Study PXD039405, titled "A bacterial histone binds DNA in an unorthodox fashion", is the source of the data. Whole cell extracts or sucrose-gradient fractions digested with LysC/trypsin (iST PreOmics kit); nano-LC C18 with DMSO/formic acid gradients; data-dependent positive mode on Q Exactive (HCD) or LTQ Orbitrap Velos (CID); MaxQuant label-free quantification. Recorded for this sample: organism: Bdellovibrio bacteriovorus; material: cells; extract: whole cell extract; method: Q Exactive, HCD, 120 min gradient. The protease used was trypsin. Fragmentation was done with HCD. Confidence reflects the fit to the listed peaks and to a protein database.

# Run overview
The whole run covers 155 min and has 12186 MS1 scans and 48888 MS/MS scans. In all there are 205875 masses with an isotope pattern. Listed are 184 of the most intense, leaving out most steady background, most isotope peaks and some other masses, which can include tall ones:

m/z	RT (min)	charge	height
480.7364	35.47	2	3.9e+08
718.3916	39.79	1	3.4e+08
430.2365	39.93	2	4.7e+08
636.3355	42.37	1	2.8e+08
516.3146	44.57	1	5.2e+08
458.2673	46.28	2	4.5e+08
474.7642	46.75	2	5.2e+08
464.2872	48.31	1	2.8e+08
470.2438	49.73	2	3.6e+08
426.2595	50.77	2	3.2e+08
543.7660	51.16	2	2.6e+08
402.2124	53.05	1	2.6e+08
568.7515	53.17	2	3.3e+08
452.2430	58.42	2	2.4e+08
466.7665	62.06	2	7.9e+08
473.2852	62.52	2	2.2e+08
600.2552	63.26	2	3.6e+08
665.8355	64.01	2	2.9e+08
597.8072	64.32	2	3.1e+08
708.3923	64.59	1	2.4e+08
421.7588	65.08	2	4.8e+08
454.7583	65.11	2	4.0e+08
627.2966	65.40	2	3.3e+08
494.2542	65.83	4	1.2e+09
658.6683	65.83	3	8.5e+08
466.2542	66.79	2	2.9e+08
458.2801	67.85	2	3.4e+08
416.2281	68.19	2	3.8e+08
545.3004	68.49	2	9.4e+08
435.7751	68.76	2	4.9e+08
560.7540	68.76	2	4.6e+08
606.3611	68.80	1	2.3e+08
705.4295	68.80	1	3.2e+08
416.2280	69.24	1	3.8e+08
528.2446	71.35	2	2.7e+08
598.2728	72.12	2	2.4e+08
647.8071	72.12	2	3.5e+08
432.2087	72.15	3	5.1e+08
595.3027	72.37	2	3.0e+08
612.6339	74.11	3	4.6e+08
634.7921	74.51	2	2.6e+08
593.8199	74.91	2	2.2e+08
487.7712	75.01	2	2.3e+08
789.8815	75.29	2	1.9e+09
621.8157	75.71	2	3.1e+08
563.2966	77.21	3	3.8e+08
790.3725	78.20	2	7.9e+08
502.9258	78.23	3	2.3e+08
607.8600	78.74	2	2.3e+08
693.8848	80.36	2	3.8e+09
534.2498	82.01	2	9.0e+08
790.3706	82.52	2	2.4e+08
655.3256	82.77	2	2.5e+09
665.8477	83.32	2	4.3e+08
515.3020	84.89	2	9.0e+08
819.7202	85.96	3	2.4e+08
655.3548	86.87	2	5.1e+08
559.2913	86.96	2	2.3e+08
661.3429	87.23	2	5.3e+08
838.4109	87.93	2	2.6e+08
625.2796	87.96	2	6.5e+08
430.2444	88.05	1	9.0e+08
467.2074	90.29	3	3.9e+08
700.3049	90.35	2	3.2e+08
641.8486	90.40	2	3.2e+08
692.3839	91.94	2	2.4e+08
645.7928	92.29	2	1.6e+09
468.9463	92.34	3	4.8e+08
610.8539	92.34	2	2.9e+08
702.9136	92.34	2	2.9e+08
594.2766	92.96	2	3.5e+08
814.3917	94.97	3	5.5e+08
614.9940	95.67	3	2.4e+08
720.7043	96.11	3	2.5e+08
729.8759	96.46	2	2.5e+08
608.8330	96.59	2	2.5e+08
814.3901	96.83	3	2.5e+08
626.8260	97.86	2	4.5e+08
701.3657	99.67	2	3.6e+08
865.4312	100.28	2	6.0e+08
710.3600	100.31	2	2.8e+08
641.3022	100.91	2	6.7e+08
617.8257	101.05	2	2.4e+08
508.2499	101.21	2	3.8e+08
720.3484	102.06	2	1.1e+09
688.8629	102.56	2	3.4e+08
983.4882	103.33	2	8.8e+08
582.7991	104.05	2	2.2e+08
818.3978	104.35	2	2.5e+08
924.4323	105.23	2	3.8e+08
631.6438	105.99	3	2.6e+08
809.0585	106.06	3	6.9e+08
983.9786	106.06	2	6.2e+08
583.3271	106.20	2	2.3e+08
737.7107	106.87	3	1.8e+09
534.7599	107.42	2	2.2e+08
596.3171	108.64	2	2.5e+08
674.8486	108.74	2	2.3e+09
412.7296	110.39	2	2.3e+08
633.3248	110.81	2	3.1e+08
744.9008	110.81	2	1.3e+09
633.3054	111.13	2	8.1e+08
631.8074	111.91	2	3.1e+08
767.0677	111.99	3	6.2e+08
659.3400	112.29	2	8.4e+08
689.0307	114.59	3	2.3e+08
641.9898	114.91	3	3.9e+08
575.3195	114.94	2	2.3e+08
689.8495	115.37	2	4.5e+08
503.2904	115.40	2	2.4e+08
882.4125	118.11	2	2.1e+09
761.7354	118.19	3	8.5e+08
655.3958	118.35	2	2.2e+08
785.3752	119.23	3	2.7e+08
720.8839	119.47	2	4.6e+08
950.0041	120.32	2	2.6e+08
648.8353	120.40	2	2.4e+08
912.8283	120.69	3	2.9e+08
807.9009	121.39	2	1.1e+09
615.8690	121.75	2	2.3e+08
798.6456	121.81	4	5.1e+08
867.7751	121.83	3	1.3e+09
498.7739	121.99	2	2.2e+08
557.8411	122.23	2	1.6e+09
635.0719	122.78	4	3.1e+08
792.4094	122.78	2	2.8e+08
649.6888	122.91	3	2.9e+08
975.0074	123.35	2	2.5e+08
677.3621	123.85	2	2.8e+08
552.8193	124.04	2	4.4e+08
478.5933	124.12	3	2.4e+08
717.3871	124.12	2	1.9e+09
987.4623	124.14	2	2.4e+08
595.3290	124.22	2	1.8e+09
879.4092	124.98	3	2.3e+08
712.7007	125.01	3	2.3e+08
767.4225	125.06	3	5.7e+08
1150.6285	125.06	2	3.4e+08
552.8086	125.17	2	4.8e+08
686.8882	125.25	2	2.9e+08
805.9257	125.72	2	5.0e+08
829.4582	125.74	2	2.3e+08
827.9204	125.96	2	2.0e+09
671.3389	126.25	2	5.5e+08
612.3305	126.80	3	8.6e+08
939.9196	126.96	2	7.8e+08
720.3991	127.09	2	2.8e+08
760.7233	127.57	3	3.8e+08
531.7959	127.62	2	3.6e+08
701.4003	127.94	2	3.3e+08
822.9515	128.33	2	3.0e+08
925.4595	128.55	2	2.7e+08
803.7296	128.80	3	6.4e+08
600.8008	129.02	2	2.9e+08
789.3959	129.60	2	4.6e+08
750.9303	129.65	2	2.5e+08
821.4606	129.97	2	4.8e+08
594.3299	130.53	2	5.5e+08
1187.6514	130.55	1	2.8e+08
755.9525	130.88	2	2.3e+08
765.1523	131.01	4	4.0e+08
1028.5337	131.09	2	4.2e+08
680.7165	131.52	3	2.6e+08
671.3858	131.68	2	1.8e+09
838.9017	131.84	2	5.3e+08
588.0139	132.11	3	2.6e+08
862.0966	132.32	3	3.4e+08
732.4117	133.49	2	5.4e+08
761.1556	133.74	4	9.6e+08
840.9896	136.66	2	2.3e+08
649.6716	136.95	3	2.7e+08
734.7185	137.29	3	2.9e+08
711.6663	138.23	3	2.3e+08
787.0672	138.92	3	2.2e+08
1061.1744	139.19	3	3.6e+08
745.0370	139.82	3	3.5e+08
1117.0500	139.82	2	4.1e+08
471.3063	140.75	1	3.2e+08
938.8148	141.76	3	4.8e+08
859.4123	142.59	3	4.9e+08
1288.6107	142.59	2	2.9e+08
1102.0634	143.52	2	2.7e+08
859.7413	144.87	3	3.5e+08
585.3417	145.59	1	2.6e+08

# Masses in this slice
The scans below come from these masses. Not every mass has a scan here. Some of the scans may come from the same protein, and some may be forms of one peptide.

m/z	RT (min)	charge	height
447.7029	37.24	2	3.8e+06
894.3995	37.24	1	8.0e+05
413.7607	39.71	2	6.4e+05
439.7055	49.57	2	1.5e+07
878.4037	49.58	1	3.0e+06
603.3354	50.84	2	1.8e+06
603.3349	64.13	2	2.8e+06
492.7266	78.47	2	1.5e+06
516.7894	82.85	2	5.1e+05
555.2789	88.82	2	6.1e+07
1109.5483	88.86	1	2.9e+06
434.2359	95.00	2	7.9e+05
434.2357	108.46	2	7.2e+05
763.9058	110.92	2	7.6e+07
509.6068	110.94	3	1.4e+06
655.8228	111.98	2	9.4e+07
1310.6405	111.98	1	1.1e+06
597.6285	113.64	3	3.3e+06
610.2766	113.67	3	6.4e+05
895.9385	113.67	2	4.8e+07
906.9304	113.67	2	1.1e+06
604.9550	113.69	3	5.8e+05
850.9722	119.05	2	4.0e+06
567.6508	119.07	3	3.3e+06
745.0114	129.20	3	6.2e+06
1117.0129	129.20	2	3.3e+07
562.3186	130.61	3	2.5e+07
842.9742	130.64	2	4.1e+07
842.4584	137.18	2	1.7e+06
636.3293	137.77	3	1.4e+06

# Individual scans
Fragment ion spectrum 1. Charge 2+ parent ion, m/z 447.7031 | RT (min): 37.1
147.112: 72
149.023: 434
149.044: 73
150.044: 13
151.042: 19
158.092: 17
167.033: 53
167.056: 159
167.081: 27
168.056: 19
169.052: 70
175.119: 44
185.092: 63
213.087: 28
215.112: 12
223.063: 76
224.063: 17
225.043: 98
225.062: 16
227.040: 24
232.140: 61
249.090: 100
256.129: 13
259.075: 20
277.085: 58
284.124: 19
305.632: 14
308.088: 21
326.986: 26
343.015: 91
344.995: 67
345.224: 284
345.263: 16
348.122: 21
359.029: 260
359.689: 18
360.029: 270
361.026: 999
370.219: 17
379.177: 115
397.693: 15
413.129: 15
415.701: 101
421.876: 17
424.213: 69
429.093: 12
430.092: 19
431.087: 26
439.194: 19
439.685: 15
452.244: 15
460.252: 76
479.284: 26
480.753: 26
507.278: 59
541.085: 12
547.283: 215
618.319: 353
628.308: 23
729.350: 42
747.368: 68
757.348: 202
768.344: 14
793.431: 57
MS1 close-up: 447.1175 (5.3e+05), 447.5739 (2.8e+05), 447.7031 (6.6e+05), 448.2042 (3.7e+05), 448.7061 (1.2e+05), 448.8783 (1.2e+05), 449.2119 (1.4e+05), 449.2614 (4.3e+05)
Leading candidate: M[+15.9949]EASDLGR (confident)
Peaks accounted for: [(175.119, "y1"), (232.140, "y2"), (345.224, "y3"), (460.252, "y4"), (547.283, "y5"), (618.319, "y6"), (747.368, "y7"), (277.085, "b2"), (348.122, "b3"), (158.092, "y1-NH3"), (215.112, "y2-NH3"), (729.350, "y7-H2O"), (213.087, "b2-CH4SO"), (259.075, "b2-H2O"), (284.124, "b3-CH4SO"), (249.090, "a2"), (415.701, "precursor-CH4SO 2+"), (439.194, "precursor-NH3 2+")]

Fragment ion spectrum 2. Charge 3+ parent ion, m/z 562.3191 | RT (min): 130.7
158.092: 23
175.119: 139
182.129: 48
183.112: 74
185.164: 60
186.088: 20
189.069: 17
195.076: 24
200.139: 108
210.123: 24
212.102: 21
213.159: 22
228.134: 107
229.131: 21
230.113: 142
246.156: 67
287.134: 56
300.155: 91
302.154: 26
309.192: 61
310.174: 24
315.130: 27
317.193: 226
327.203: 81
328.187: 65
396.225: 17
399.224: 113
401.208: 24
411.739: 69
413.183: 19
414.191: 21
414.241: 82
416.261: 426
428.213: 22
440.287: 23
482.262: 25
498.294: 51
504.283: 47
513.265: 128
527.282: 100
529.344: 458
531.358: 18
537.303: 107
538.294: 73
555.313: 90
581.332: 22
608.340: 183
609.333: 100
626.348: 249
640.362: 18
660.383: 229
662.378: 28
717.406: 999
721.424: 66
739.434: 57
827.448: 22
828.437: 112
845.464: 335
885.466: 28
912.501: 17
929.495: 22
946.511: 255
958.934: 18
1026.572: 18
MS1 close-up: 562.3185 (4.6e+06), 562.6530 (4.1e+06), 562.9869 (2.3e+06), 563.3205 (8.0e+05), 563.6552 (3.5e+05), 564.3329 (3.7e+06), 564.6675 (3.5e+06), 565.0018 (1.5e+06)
Leading candidate: QVVIDAITQGMLVAAR (confident)
Peaks accounted for: [(175.119, "y1"), (246.156, "y2"), (317.193, "y3"), (416.261, "y4"), (529.344, "y5"), (660.383, "y6"), (717.406, "y7"), (845.464, "y8"), (946.511, "y9"), (228.134, "b2"), (327.203, "b3"), (440.287, "b4"), (555.313, "b5"), (626.348, "b6"), (739.434, "b7"), (158.092, "y1-NH3"), (229.131, "y2-NH3"), (828.437, "y8-NH3"), (210.123, "b2-H2O"), (309.192, "b3-H2O"), (310.174, "b3-NH3"), (537.303, "b5-H2O"), (608.340, "b6-H2O"), (721.424, "b7-H2O"), (200.139, "a2"), (185.164, "VI-CO internal"), (186.088, "QG internal"), (189.069, "GM internal"), (212.102, "TQ-H2O internal"), (213.159, "VI internal"), (230.113, "TQ internal"), (287.134, "TQG internal"), (300.155, "IDA internal"), (302.154, "GML internal"), (328.187, "VID internal"), (399.224, "VIDA internal")]

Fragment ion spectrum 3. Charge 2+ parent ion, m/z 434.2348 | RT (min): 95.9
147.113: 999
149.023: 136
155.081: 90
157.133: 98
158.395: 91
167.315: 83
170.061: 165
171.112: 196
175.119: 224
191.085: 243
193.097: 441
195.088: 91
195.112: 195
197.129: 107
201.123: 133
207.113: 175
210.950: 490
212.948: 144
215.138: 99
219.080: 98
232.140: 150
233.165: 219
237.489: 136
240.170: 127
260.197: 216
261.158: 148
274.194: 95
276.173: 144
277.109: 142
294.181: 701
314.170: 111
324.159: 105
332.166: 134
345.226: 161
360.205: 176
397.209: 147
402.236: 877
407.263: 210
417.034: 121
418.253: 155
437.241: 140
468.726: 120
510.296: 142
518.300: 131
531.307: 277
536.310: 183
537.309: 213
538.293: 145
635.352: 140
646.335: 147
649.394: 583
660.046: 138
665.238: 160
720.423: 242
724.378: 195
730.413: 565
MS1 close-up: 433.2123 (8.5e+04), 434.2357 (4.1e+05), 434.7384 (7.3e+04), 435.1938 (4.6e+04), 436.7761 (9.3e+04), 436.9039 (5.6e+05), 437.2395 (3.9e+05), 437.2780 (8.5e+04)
Leading candidate: M[+15.9949]ALELFK (fairly confident)
Peaks accounted for: [(147.113, "y1"), (294.181, "y2"), (407.263, "y3"), (536.310, "y4"), (649.394, "y5"), (720.423, "y6"), (219.080, "b2"), (332.166, "b3"), (276.173, "y2-H2O"), (518.300, "y4-H2O"), (155.081, "b2-CH4SO"), (397.209, "b4-CH4SO"), (510.296, "b5-CH4SO"), (191.085, "a2"), (402.236, "precursor-CH4SO 2+"), (314.170, "ALE internal")]

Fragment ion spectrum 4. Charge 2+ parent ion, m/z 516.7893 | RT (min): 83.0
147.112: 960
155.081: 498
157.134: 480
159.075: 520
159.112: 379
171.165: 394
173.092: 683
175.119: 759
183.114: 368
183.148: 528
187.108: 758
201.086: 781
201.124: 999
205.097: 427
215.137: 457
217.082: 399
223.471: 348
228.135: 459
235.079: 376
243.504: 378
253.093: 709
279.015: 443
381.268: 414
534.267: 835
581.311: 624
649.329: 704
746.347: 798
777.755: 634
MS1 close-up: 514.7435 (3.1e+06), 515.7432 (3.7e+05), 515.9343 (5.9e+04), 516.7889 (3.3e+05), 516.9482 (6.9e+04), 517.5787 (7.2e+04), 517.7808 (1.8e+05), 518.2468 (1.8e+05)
Leading candidate: unknown

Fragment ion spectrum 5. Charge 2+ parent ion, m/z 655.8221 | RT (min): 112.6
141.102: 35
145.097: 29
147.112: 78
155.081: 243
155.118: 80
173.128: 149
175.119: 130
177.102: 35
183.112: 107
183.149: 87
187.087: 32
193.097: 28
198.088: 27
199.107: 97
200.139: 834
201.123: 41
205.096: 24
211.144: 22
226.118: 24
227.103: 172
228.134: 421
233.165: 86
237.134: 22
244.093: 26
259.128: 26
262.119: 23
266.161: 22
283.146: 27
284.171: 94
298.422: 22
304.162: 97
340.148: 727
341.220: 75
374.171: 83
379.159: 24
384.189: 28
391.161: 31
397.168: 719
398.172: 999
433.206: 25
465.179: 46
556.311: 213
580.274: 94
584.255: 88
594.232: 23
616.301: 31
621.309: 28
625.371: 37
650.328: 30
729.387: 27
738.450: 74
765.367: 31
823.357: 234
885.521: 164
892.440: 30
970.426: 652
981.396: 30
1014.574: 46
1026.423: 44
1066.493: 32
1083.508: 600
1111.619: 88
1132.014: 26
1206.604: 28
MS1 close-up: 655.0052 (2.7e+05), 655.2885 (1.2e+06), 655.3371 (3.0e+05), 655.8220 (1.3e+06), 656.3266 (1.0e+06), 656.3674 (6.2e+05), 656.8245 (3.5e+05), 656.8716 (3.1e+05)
Leading candidate: NIIFNEFEER (confident)
Peaks accounted for: [(175.119, "y1"), (304.162, "y2"), (433.206, "y3"), (580.274, "y4"), (823.357, "y6"), (970.426, "y7"), (1083.508, "y8"), (228.134, "b2"), (341.220, "b3"), (1066.493, "y8-NH3"), (200.139, "a2"), (391.161, "FNE internal")]

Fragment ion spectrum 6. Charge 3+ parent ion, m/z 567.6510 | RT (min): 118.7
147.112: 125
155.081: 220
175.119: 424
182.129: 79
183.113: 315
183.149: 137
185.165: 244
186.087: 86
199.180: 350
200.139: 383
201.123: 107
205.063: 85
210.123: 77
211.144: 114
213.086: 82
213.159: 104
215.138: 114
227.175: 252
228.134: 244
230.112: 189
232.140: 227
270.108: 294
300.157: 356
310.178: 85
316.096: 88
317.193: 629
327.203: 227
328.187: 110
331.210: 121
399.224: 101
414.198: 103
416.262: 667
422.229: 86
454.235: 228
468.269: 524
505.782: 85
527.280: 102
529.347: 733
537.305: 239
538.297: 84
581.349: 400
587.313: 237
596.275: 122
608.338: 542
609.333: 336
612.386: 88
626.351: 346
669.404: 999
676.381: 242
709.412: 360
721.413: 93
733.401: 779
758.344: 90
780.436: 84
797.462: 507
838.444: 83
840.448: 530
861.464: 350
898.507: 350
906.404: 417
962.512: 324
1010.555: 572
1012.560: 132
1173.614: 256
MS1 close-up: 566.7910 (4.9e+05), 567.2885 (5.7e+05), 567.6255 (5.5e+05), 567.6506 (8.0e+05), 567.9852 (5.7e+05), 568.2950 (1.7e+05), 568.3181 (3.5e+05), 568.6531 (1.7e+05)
Compared with scan 2, the neutral mass is about 16.00 Da heavier. Shared peaks include that scan's b2, b3, b6, y1, y3, y4 and y5. Moved by the same mass: that scan's y6 to 676.381, y7 to 733.401, y8 to 861.464, y9 to 962.512.
Leading candidate: QVVIDAITQGM[+15.9949]LVAAR (confident)
Peaks accounted for: [(175.119, "y1"), (317.193, "y3"), (416.262, "y4"), (529.347, "y5"), (676.381, "y6"), (733.401, "y7"), (861.464, "y8"), (962.512, "y9"), (538.297, "y10 2+"), (228.134, "b2"), (327.203, "b3"), (626.351, "b6"), (612.386, "y6-CH4SO"), (669.404, "y7-CH4SO"), (797.462, "y8-CH4SO"), (898.507, "y9-CH4SO"), (210.123, "b2-H2O"), (310.178, "b3-NH3"), (537.305, "b5-H2O"), (608.338, "b6-H2O"), (200.139, "a2"), (300.157, "IDA internal"), (328.187, "VID internal"), (399.224, "VIDA internal")]

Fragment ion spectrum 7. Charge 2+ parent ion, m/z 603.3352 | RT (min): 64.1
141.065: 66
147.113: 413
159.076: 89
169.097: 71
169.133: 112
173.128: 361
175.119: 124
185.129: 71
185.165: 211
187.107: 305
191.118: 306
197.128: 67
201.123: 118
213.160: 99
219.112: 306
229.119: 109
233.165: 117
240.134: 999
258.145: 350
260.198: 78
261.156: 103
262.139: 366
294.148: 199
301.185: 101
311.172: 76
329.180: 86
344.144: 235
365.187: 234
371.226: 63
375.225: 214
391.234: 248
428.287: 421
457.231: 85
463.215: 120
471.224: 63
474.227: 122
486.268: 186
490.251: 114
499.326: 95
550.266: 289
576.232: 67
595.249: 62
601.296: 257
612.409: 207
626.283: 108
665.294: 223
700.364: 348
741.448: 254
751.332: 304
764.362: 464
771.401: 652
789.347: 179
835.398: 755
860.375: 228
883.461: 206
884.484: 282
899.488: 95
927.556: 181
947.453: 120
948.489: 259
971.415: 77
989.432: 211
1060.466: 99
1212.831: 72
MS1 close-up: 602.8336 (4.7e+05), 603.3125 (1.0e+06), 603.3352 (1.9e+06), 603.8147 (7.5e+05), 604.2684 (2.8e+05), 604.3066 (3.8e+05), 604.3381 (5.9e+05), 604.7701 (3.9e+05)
Leading candidate: unassigned
Some peaks fit a peptide that may have been co-isolated: GTVIAVDANAM[+15.9949]K, 2+, precursor 603.32. Ions: y1 147.113, b2 159.076, b3 258.145, y2 294.148, y3 365.187, b4 371.226, y5 550.266, y6 665.294, y7 764.362, y8 835.398

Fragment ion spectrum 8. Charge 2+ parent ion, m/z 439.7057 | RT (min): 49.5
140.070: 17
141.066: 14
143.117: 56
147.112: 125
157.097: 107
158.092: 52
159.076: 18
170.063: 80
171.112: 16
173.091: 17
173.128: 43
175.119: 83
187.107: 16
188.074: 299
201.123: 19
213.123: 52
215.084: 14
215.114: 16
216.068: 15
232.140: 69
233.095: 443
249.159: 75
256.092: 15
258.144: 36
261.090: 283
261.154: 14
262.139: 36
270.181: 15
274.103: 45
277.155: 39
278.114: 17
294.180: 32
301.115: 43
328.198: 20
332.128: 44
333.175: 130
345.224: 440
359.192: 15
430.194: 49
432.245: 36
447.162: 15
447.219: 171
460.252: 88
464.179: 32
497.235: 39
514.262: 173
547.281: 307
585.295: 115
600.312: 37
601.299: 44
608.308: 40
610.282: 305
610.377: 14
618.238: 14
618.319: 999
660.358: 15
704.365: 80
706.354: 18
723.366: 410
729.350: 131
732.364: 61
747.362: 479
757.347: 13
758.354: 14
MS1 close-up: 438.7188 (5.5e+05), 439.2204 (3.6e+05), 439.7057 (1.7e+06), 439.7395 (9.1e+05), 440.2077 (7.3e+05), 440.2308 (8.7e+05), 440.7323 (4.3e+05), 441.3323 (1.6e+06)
Against scan 1, this peptide measures about 15.99 Da lighter. Recurring here: scan 1's y1, y2, y3, y4, y5, y6 and y7. Moved by the same mass: that scan's b2 to 261.090, b3 to 332.128.
Leading candidate: MEASDLGR (confident)
Peaks accounted for: [(175.119, "y1"), (232.140, "y2"), (345.224, "y3"), (460.252, "y4"), (547.281, "y5"), (618.319, "y6"), (747.362, "y7"), (261.090, "b2"), (332.128, "b3"), (158.092, "y1-NH3"), (215.114, "y2-NH3"), (328.198, "y3-NH3"), (600.312, "y6-H2O"), (601.299, "y6-NH3"), (729.350, "y7-H2O"), (233.095, "a2"), (141.066, "AS-H2O internal"), (143.117, "LG-CO internal"), (159.076, "AS internal"), (171.112, "LG internal"), (256.092, "ASD-H2O internal"), (274.103, "ASD internal")]

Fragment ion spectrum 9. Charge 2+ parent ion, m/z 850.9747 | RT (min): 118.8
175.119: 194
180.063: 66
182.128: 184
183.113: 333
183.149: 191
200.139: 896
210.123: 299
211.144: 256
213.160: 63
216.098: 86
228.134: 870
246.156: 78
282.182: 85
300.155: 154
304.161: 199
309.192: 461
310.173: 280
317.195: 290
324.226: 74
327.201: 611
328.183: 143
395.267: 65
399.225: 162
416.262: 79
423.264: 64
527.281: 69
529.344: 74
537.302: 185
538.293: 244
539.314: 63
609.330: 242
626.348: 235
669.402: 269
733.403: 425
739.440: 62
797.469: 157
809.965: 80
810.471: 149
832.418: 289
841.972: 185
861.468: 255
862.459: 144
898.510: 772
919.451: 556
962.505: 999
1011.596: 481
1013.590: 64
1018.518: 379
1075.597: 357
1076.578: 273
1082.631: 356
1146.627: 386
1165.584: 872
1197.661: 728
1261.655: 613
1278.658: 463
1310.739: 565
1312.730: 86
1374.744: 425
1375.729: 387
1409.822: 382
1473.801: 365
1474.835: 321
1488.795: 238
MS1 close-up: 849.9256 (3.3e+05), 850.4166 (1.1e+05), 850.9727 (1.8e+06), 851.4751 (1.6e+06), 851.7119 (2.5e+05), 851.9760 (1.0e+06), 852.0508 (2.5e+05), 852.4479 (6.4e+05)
The same neutral mass as scan 6, at another charge and at about the same time. Recurring here: that scan's y1, y3, y4, y5, y7, y8, y9 and y10 2+.
Leading candidate: QVVIDAITQGM[+15.9949]LVAAR (confident)
Peaks accounted for: [(175.119, "y1"), (246.156, "y2"), (317.195, "y3"), (416.262, "y4"), (529.344, "y5"), (733.403, "y7"), (861.468, "y8"), (962.505, "y9"), (1075.597, "y10"), (538.293, "y10 2+"), (1146.627, "y11"), (1261.655, "y12"), (1374.744, "y13"), (1473.801, "y14"), (228.134, "b2"), (327.201, "b3"), (626.348, "b6"), (739.440, "b7"), (669.402, "y7-CH4SO"), (898.510, "y9-CH4SO"), (1011.596, "y10-CH4SO"), (1082.631, "y11-CH4SO"), (1197.661, "y12-CH4SO"), (1310.739, "y13-CH4SO"), (210.123, "b2-H2O"), (309.192, "b3-H2O"), (310.173, "b3-NH3"), (423.264, "b4-NH3"), (537.302, "b5-H2O"), (609.330, "b6-NH3"), (200.139, "a2"), (841.972, "precursor-H2O 2+"), (213.160, "VI internal"), (300.155, "IDA internal"), (328.183, "VID internal"), (399.225, "VIDA internal")]

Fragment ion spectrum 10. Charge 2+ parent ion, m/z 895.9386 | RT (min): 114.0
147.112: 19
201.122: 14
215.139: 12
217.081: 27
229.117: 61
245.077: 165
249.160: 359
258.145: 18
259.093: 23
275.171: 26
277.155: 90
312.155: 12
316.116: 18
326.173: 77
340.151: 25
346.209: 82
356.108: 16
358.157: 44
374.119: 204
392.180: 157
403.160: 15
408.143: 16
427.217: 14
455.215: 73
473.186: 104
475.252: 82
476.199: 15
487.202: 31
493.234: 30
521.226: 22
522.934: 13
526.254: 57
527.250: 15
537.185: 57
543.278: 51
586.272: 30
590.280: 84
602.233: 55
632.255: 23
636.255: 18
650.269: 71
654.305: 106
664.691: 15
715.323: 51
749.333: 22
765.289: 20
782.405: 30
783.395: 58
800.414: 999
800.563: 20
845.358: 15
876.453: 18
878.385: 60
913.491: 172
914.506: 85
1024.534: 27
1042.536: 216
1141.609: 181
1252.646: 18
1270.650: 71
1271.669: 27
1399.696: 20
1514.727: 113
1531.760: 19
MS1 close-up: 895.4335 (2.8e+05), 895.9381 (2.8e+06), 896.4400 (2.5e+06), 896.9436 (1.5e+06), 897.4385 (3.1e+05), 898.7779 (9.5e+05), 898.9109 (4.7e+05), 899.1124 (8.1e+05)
Leading candidate: YIDEEVEIPLDEAQK (confident)
Peaks accounted for: [(147.112, "y1"), (275.171, "y2"), (346.209, "y3"), (475.252, "y4"), (590.280, "y5"), (800.414, "y7"), (913.491, "y8"), (1042.536, "y9"), (1141.609, "y10"), (1270.650, "y11"), (1399.696, "y12"), (1514.727, "y13"), (277.155, "b2"), (392.180, "b3"), (521.226, "b4"), (650.269, "b5"), (749.333, "b6"), (878.385, "b7"), (258.145, "y2-NH3"), (782.405, "y7-H2O"), (783.395, "y7-NH3"), (1024.534, "y9-H2O"), (1252.646, "y11-H2O"), (632.255, "b5-H2O"), (249.160, "a2"), (201.122, "ID-CO internal"), (217.081, "DE-CO internal"), (229.117, "ID internal"), (245.077, "DE internal"), (259.093, "EE internal"), (316.116, "DEA internal"), (326.173, "PLD internal"), (356.108, "DEE-H2O internal"), (374.119, "DEE internal"), (455.215, "PLDE internal"), (473.186, "DEEV internal"), (487.202, "IDEE internal"), (526.254, "PLDEA internal"), (654.305, "PLDEAQ internal")]

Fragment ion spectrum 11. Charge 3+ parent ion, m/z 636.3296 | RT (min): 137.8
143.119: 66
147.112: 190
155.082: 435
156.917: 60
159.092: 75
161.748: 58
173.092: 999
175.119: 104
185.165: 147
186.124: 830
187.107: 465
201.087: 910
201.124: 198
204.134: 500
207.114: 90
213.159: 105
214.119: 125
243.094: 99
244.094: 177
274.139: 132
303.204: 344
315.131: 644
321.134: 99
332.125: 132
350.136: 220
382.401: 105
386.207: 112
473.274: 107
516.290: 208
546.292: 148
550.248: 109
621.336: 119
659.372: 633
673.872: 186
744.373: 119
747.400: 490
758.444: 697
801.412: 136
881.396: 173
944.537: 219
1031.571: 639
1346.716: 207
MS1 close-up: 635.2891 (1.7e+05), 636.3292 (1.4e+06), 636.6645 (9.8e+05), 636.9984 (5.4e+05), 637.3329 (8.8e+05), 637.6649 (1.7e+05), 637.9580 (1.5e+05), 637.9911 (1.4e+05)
Leading candidate: AENVFSDLSK[+58.0055]VIDQVGK (leaning)
Peaks accounted for: [(147.112, "y1"), (204.134, "y2"), (303.204, "y3"), (546.292, "y5"), (659.372, "y6"), (758.444, "y7"), (944.537, "y8"), (1031.571, "y9"), (516.290, "y9 2+"), (1346.716, "y12"), (673.872, "y12 2+"), (747.400, "y13 2+"), (201.087, "b2"), (315.131, "b3"), (186.124, "y2-H2O"), (187.107, "y2-NH3"), (621.336, "y11-H2O 2+"), (173.092, "a2"), (185.165, "VI-CO internal"), (201.124, "LS internal"), (213.159, "VI internal"), (214.119, "NV internal"), (244.094, "EN internal"), (274.139, "SK[+58.0055] internal"), (332.125, "FSD-H2O internal"), (350.136, "FSD internal")]

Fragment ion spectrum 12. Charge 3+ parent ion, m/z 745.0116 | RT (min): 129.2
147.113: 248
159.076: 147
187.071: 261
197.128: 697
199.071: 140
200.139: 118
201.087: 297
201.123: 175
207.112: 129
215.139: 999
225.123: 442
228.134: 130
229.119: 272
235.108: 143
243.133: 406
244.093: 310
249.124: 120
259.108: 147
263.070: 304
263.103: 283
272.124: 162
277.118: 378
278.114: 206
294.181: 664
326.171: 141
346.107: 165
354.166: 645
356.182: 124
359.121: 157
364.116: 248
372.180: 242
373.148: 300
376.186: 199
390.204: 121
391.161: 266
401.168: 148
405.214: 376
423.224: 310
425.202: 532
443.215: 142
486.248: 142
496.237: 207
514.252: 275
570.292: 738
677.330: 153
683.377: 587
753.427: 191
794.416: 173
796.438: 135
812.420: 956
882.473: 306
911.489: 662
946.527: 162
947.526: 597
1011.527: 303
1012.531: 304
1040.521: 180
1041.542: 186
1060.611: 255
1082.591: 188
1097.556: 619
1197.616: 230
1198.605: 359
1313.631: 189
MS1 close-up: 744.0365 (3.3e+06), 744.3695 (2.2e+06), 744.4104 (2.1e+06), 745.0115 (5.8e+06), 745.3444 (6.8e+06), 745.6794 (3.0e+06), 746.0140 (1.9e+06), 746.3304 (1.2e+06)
Leading candidate: EIEAAYNEDTGEVELFEFK (confident)
Peaks accounted for: [(147.113, "y1"), (294.181, "y2"), (423.224, "y3"), (570.292, "y4"), (683.377, "y5"), (812.420, "y6"), (911.489, "y7"), (1040.521, "y8"), (1097.556, "y9"), (1198.605, "y10"), (1313.631, "y11"), (243.133, "b2"), (372.180, "b3"), (443.215, "b4"), (514.252, "b5"), (405.214, "y3-H2O"), (794.416, "y6-H2O"), (225.123, "b2-H2O"), (354.166, "b3-H2O"), (425.202, "b4-H2O"), (496.237, "b5-H2O"), (215.139, "a2"), (159.076, "TG internal"), (187.071, "GE internal"), (201.087, "EA internal"), (201.123, "EV-CO internal"), (207.112, "AY-CO internal"), (229.119, "EV internal"), (235.108, "AY internal"), (244.093, "NE internal"), (249.124, "FE-CO internal"), (259.108, "FE-H2O internal"), (272.124, "EAA internal"), (277.118, "FE internal"), (278.114, "YN internal"), (359.121, "NED internal"), (390.204, "ELF internal")]

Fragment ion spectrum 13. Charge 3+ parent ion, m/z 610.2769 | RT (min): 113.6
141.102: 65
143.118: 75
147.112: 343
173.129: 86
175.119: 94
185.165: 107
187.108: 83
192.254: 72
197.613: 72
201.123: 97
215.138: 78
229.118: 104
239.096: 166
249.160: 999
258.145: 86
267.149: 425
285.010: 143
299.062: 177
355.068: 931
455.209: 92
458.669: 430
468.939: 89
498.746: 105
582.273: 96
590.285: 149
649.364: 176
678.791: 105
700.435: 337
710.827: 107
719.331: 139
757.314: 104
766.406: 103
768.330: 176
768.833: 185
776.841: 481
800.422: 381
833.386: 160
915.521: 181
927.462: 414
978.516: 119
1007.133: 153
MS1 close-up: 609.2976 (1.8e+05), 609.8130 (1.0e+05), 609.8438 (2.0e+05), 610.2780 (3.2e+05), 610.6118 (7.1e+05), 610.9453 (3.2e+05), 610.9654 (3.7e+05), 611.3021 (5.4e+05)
Leading candidate: YIDEEVEIPLDEAQK + a calcium ion in place of two protons (+37.947 Da) (site open) (tentative)
Peaks accounted for: [(147.112, "y1"), (590.285, "y5"), (800.422, "y7"), (719.331, "y12 2+"), (776.841, "y13 2+"), (833.386, "y14 2+"), (258.145, "y2-NH3"), (710.827, "y12-NH3 2+"), (768.330, "y13-NH3 2+"), (249.160, "a2"), (768.833, "y13-NH3 2+ isotope")]

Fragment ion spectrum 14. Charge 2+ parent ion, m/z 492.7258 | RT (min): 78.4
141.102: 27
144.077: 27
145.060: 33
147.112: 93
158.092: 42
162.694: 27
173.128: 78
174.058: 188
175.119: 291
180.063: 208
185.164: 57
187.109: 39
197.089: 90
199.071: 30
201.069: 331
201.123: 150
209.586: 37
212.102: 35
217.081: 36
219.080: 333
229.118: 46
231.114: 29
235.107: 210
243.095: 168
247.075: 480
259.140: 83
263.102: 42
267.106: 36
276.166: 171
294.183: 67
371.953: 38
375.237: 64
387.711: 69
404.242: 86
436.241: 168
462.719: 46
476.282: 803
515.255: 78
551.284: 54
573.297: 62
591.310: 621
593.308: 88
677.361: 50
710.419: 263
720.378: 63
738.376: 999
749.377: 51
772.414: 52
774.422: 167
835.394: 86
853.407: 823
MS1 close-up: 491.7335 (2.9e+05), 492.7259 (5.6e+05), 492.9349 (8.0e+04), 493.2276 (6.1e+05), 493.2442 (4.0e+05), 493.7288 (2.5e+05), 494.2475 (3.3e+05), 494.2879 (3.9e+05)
Leading candidate: MDFDTVTR (confident)
Peaks accounted for: [(175.119, "y1"), (276.166, "y2"), (375.237, "y3"), (476.282, "y4"), (591.310, "y5"), (738.376, "y6"), (853.407, "y7"), (247.075, "b2"), (158.092, "y1-NH3"), (259.140, "y2-NH3"), (573.297, "y5-H2O"), (835.394, "y7-H2O"), (219.080, "a2"), (173.128, "TV-CO internal"), (199.071, "DT-H2O internal"), (201.123, "TV internal"), (217.081, "DT internal"), (235.107, "DF-CO internal"), (263.102, "DF internal")]

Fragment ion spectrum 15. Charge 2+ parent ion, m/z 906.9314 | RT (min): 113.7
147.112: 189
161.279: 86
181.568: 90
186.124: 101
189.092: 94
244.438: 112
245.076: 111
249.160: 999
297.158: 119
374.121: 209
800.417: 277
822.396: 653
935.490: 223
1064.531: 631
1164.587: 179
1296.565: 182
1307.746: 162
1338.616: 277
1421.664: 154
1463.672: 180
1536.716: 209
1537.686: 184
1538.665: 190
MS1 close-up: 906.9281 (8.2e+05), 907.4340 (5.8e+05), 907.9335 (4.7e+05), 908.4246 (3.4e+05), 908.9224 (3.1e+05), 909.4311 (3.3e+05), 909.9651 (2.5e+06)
Against scan 10, this peptide measures about 21.99 Da heavier. Shared peaks include that scan's y1. Shifted by that mass: that scan's y7 to 822.396, y8 to 935.490, y9 to 1064.531, y12 to 1421.664, y13 to 1536.716.
Leading candidate: YIDEEVEIPLDEAQK, carrying a sodium ion in place of a proton (+21.982 Da) at an undetermined site (fairly confident)
Peaks accounted for: [(147.112, "y1"), (822.396, "y7"), (935.490, "y8"), (1064.531, "y9"), (1421.664, "y12"), (1536.716, "y13"), (1338.616, "b11"), (1538.665, "b13"), (249.160, "a2"), (245.076, "DE internal"), (374.121, "DEE internal")]

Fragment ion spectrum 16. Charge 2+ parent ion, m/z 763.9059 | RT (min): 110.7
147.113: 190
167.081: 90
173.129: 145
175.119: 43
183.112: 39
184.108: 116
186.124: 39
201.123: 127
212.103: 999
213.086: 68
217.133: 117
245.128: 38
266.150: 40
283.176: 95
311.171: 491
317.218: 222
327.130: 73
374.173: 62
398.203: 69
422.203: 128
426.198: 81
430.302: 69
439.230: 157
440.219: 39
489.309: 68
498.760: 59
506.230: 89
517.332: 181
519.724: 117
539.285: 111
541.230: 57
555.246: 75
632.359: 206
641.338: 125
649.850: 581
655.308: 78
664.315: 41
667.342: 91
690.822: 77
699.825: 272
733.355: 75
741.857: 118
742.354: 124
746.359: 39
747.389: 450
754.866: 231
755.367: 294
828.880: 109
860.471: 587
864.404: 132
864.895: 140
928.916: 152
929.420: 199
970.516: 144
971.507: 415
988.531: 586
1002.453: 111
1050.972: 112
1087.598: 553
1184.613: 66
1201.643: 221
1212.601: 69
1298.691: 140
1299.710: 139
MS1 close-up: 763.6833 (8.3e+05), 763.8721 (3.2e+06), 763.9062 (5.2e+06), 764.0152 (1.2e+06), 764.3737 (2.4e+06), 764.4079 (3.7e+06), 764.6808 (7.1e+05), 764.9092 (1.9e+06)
Leading candidate: LDPNVQLDDSIGIK (confident)
Peaks accounted for: [(147.113, "y1"), (317.218, "y3"), (430.302, "y4"), (517.332, "y5"), (632.359, "y6"), (747.389, "y7"), (860.471, "y8"), (988.531, "y9"), (1087.598, "y10"), (1201.643, "y11"), (1298.691, "y12"), (649.850, "y12 2+"), (440.219, "b4"), (539.285, "b5"), (667.342, "b6"), (970.516, "y9-H2O"), (971.507, "y9-NH3"), (1184.613, "y11-NH3"), (641.338, "y12-NH3 2+"), (422.203, "b4-H2O"), (201.123, "a2"), (184.108, "PN-CO internal"), (212.103, "PN internal"), (213.086, "DP internal"), (311.171, "PNV internal"), (327.130, "DPN internal"), (426.198, "DPNV internal"), (439.230, "PNVQ internal")]

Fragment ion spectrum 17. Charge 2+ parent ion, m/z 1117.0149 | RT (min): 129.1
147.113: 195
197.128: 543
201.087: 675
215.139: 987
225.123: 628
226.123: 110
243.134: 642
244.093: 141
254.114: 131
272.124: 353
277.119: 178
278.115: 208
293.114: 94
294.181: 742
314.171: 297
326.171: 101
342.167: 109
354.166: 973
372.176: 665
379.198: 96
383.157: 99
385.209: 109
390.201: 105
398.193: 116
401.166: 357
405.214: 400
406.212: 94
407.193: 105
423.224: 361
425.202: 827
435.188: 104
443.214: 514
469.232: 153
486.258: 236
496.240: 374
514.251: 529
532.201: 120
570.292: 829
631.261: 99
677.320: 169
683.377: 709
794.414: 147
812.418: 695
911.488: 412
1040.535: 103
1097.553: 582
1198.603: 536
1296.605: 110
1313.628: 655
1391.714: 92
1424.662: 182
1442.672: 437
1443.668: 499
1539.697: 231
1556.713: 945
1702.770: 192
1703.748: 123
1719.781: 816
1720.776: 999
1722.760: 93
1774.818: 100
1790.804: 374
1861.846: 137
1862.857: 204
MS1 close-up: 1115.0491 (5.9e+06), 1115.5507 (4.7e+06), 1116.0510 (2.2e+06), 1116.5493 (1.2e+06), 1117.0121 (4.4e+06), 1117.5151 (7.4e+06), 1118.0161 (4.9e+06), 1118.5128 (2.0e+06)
The same neutral mass as scan 12, in a different charge state and at about the same time. Shared peaks include that scan's y4, y5, y6, y7, y8, y9, y10 and y11.
Leading candidate: EIEAAYNEDTGEVELFEFK (confident)
Peaks accounted for: [(147.113, "y1"), (294.181, "y2"), (423.224, "y3"), (570.292, "y4"), (683.377, "y5"), (812.418, "y6"), (911.488, "y7"), (1040.535, "y8"), (1097.553, "y9"), (1198.603, "y10"), (1313.628, "y11"), (1442.672, "y12"), (1556.713, "y13"), (1719.781, "y14"), (1790.804, "y15"), (1861.846, "y16"), (243.134, "b2"), (372.176, "b3"), (443.214, "b4"), (514.251, "b5"), (677.320, "b6"), (405.214, "y3-H2O"), (794.414, "y6-H2O"), (1296.605, "y11-NH3"), (1424.662, "y12-H2O"), (1539.697, "y13-NH3"), (225.123, "b2-H2O"), (354.166, "b3-H2O"), (425.202, "b4-H2O"), (496.240, "b5-H2O"), (215.139, "a2"), (486.258, "a5"), (201.087, "EA internal"), (244.093, "NE internal"), (254.114, "EAA-H2O internal"), (272.124, "EAA internal"), (277.119, "FE internal"), (278.115, "YN internal"), (314.171, "IEA internal"), (385.209, "IEAA internal"), (390.201, "ELF internal"), (435.188, "EAAY internal"), (1443.668, "y12 isotope"), (1720.776, "y14 isotope"), (1862.857, "y16 isotope")]

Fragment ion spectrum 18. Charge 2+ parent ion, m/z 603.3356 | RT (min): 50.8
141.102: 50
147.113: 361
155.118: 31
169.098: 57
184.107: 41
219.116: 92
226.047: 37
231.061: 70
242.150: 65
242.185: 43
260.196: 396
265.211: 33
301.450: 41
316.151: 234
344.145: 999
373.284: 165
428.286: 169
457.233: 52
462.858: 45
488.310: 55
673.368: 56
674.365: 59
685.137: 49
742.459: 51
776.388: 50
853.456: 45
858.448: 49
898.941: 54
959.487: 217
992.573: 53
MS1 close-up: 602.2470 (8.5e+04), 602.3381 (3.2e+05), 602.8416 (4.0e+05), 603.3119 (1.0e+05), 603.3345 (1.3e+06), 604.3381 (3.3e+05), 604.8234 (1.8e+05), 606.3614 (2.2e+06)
Leading candidate: no peptide assigned

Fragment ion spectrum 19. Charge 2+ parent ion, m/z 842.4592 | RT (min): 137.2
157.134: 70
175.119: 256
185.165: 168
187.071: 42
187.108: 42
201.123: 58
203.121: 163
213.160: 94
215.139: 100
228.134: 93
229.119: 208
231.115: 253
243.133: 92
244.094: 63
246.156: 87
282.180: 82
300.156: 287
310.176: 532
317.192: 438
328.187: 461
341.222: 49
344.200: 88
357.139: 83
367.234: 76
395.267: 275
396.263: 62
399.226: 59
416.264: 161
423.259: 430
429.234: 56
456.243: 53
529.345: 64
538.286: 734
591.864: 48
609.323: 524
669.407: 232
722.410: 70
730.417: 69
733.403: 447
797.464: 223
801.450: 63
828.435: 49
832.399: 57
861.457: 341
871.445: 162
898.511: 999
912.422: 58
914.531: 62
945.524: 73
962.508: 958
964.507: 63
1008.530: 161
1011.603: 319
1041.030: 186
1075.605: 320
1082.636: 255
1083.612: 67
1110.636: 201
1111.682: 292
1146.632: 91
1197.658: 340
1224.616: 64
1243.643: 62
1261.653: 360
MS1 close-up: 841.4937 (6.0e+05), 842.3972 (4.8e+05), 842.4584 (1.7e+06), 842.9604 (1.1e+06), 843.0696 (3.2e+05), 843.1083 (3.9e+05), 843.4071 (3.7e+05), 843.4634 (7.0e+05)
Compared with scan 6, this peptide measures about 17.03 Da lighter. The peaks in common include that scan's y1, y3, y4, y5, y7, y8 and y9. Shifted by that mass: that scan's b3 to 310.176, b6 to 609.323.
Leading candidate: [-17.0265]-QVVIDAITQGM[+15.9949]LVAAR (confident)
Peaks accounted for: [(175.119, "y1"), (246.156, "y2"), (317.192, "y3"), (416.264, "y4"), (529.345, "y5"), (733.403, "y7"), (861.457, "y8"), (962.508, "y9"), (1146.632, "y11"), (1261.653, "y12"), (310.176, "b3"), (423.259, "b4"), (538.286, "b5"), (609.323, "b6"), (722.410, "b7"), (1008.530, "b10"), (669.407, "y7-CH4SO"), (797.464, "y8-CH4SO"), (898.511, "y9-CH4SO"), (1082.636, "y11-CH4SO"), (1197.658, "y12-CH4SO"), (1243.643, "y12-H2O"), (282.180, "a3"), (395.267, "a4"), (185.165, "VI-CO internal"), (187.071, "DA internal"), (201.123, "ID-CO internal"), (213.160, "VI internal"), (215.139, "IT internal"), (229.119, "ID internal"), (300.156, "IDA internal"), (328.187, "VID internal"), (399.226, "VIDA internal")]

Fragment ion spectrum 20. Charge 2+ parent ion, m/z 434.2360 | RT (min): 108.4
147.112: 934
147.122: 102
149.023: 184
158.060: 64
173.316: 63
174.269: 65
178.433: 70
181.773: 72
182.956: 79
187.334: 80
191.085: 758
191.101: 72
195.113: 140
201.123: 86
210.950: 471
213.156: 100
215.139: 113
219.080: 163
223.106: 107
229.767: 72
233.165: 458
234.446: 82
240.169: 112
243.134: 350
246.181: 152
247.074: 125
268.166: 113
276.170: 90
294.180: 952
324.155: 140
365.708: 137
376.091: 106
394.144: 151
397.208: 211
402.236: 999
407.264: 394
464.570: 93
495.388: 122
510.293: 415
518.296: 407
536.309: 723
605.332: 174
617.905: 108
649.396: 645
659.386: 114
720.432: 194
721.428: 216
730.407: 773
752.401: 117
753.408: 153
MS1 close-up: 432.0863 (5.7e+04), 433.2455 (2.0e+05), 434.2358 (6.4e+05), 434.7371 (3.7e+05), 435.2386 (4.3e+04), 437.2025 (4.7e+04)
The same precursor as scan 3, but 13 min later. The peaks in common include that scan's b2, y1, y2, y3, y4, y5 and y6.
Leading candidate: M[+15.9949]ALELFK (fairly confident)
Peaks accounted for: [(147.112, "y1"), (294.180, "y2"), (407.264, "y3"), (536.309, "y4"), (649.396, "y5"), (720.432, "y6"), (219.080, "b2"), (276.170, "y2-H2O"), (518.296, "y4-H2O"), (268.166, "b3-CH4SO"), (397.208, "b4-CH4SO"), (510.293, "b5-CH4SO"), (191.085, "a2"), (402.236, "precursor-CH4SO 2+"), (215.139, "LE-CO internal"), (243.134, "LE internal")]

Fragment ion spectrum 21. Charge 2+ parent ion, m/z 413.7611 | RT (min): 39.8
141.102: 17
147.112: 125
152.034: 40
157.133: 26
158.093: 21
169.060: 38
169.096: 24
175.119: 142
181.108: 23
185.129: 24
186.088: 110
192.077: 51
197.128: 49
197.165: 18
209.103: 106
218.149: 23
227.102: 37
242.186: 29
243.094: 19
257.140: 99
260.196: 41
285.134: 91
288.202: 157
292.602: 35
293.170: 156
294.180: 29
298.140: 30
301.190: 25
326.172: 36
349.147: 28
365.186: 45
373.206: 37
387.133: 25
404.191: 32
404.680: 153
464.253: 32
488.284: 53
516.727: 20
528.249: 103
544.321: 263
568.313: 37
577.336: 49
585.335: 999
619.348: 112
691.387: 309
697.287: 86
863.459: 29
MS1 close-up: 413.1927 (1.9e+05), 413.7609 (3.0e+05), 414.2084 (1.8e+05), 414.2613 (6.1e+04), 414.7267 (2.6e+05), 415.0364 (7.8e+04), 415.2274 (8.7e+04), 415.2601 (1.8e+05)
Leading candidate: LKPAEIR (leaning)
Peaks accounted for: [(175.119, "y1"), (288.202, "y2"), (488.284, "y4"), (585.335, "y5"), (293.170, "y5 2+"), (242.186, "b2"), (158.093, "y1-NH3"), (568.313, "y5-NH3"), (197.128, "b4-NH3 2+"), (141.102, "PA-CO internal"), (169.096, "PA internal"), (298.140, "PAE internal")]

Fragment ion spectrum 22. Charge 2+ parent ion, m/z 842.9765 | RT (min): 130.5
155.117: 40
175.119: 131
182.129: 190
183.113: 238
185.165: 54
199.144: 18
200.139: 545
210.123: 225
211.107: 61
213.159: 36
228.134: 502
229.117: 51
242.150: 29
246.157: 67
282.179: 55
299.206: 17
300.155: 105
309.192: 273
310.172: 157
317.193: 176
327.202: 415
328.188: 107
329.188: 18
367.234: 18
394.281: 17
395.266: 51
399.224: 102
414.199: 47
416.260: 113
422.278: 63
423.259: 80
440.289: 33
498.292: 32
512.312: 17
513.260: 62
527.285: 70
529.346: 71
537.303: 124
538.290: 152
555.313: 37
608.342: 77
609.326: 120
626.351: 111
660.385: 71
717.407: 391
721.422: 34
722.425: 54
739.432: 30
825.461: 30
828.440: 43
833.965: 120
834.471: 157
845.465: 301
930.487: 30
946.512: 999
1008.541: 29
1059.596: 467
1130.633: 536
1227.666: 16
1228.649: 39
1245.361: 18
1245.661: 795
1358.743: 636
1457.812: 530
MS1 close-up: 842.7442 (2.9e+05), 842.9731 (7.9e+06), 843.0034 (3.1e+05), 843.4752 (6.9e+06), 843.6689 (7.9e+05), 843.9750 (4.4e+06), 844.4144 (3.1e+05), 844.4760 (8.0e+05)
The same neutral mass as scan 2, at another charge and at about the same time. Shared peaks include that scan's y2, y3, y4, y5, y6, y7, y8 and y9.
Leading candidate: QVVIDAITQGMLVAAR (confident)
Peaks accounted for: [(175.119, "y1"), (246.157, "y2"), (317.193, "y3"), (416.260, "y4"), (529.346, "y5"), (660.385, "y6"), (717.407, "y7"), (845.465, "y8"), (946.512, "y9"), (1059.596, "y10"), (1130.633, "y11"), (1245.661, "y12"), (1358.743, "y13"), (1457.812, "y14"), (228.134, "b2"), (327.202, "b3"), (440.289, "b4"), (555.313, "b5"), (626.351, "b6"), (739.432, "b7"), (828.440, "y8-NH3"), (210.123, "b2-H2O"), (211.107, "b2-NH3"), (309.192, "b3-H2O"), (422.278, "b4-H2O"), (423.259, "b4-NH3"), (537.303, "b5-H2O"), (538.290, "b5-NH3"), (608.342, "b6-H2O"), (609.326, "b6-NH3"), (721.422, "b7-H2O"), (1008.541, "b10-NH3"), (200.139, "a2"), (299.206, "a3"), (833.965, "precursor-H2O 2+"), (185.165, "VI-CO internal"), (199.144, "VV internal"), (213.159, "VI internal"), (229.117, "ID internal"), (242.150, "VAA internal"), (300.155, "IDA internal"), (328.188, "VID internal"), (399.224, "VIDA internal"), (834.471, "precursor-H2O 2+ isotope")]

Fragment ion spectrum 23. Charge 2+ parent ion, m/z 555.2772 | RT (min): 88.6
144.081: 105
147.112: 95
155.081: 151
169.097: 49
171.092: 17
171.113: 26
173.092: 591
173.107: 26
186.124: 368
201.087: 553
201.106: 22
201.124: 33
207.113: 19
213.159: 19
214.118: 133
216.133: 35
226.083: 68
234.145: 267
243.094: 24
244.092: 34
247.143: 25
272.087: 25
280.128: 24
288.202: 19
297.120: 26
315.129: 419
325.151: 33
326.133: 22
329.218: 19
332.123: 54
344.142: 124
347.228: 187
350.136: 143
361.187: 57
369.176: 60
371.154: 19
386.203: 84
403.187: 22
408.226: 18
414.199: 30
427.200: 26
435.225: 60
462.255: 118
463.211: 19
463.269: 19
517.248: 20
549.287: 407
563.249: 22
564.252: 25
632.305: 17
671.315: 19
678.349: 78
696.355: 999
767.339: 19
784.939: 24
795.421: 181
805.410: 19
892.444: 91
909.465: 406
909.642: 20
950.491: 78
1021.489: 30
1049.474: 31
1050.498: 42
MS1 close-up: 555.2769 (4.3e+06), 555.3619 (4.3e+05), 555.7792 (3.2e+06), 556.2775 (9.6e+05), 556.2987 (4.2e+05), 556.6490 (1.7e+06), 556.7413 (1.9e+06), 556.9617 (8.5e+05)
Leading candidate: AENVFSDLSK (confident)
Peaks accounted for: [(147.112, "y1"), (234.145, "y2"), (347.228, "y3"), (462.255, "y4"), (549.287, "y5"), (696.355, "y6"), (795.421, "y7"), (909.465, "y8"), (201.087, "b2"), (315.129, "b3"), (414.199, "b4"), (216.133, "y2-H2O"), (329.218, "y3-H2O"), (678.349, "y6-H2O"), (892.444, "y8-NH3"), (1021.489, "y9-NH3"), (297.120, "b3-H2O"), (173.092, "a2"), (386.203, "a4"), (186.124, "NV-CO internal"), (201.124, "LS internal"), (214.118, "NV internal"), (226.083, "EN-H2O internal"), (244.092, "EN internal"), (247.143, "VF internal"), (332.123, "FSD-H2O internal"), (350.136, "FSD internal"), (361.187, "NVF internal")]

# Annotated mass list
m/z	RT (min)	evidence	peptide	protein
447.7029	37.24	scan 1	M[+15.9949]EASDLGR	nusA
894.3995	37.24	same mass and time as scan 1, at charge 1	M[+15.9949]EASDLGR	nusA
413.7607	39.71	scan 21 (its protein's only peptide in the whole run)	LKPAEIR (uncertain)	STAS domain-containing protein (Q6MN53), if the peptide is right (rests on one peptide)
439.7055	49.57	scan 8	MEASDLGR	nusA
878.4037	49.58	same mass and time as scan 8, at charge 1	MEASDLGR	nusA
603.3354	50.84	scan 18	no label	-
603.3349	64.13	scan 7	no label	-
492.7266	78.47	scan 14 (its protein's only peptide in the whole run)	MDFDTVTR	sufA (rests on one peptide)
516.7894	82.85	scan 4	no label	-
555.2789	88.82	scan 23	AENVFSDLSK	nusA
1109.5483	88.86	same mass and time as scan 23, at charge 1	AENVFSDLSK	nusA
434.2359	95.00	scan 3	M[+15.9949]ALELFK	rpoC
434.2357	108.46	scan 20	M[+15.9949]ALELFK	rpoC
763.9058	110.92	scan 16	LDPNVQLDDSIGIK	nusA
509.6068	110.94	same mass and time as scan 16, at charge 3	LDPNVQLDDSIGIK	nusA
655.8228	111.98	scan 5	NIIFNEFEER	nusA
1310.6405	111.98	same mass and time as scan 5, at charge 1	NIIFNEFEER	nusA
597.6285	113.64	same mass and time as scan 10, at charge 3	YIDEEVEIPLDEAQK	nusA
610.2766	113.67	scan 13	YIDEEVEIPLDEAQK with a calcium ion in place of two protons (+37.947 Da) (unlocalised) (only a guess)	nusA, if the peptide is right
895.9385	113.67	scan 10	YIDEEVEIPLDEAQK	nusA
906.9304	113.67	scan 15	YIDEEVEIPLDEAQK with a sodium ion in place of a proton (+21.982 Da) (unlocalised)	nusA
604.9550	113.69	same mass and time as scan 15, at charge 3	YIDEEVEIPLDEAQK with a sodium ion in place of a proton (+21.982 Da); the site is not settled	nusA
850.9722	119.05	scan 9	QVVIDAITQGM[+15.9949]LVAAR	nusA
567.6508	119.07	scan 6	QVVIDAITQGM[+15.9949]LVAAR	nusA
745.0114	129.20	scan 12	EIEAAYNEDTGEVELFEFK	nusA
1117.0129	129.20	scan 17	EIEAAYNEDTGEVELFEFK	nusA
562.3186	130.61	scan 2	QVVIDAITQGMLVAAR	nusA
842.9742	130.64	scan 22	QVVIDAITQGMLVAAR	nusA
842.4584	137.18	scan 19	[-17.0265]-QVVIDAITQGM[+15.9949]LVAAR	nusA
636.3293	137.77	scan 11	AENVFSDLSK[+58.0055]VIDQVGK (uncertain)	nusA, if the peptide is right

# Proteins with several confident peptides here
- Scans 1, 2, 5, 6, 8, 9, 10, 12, 15, 16, 17, 19, 22 and 23: 7 peptides of Transcription termination/antitermination protein NusA (nusA, Q6MMS7). These scans cover residues 2-11, 25-40, 48-66, 74-110 and 130-139 of its 462 residues. Scans 11 and 13 may belong here too.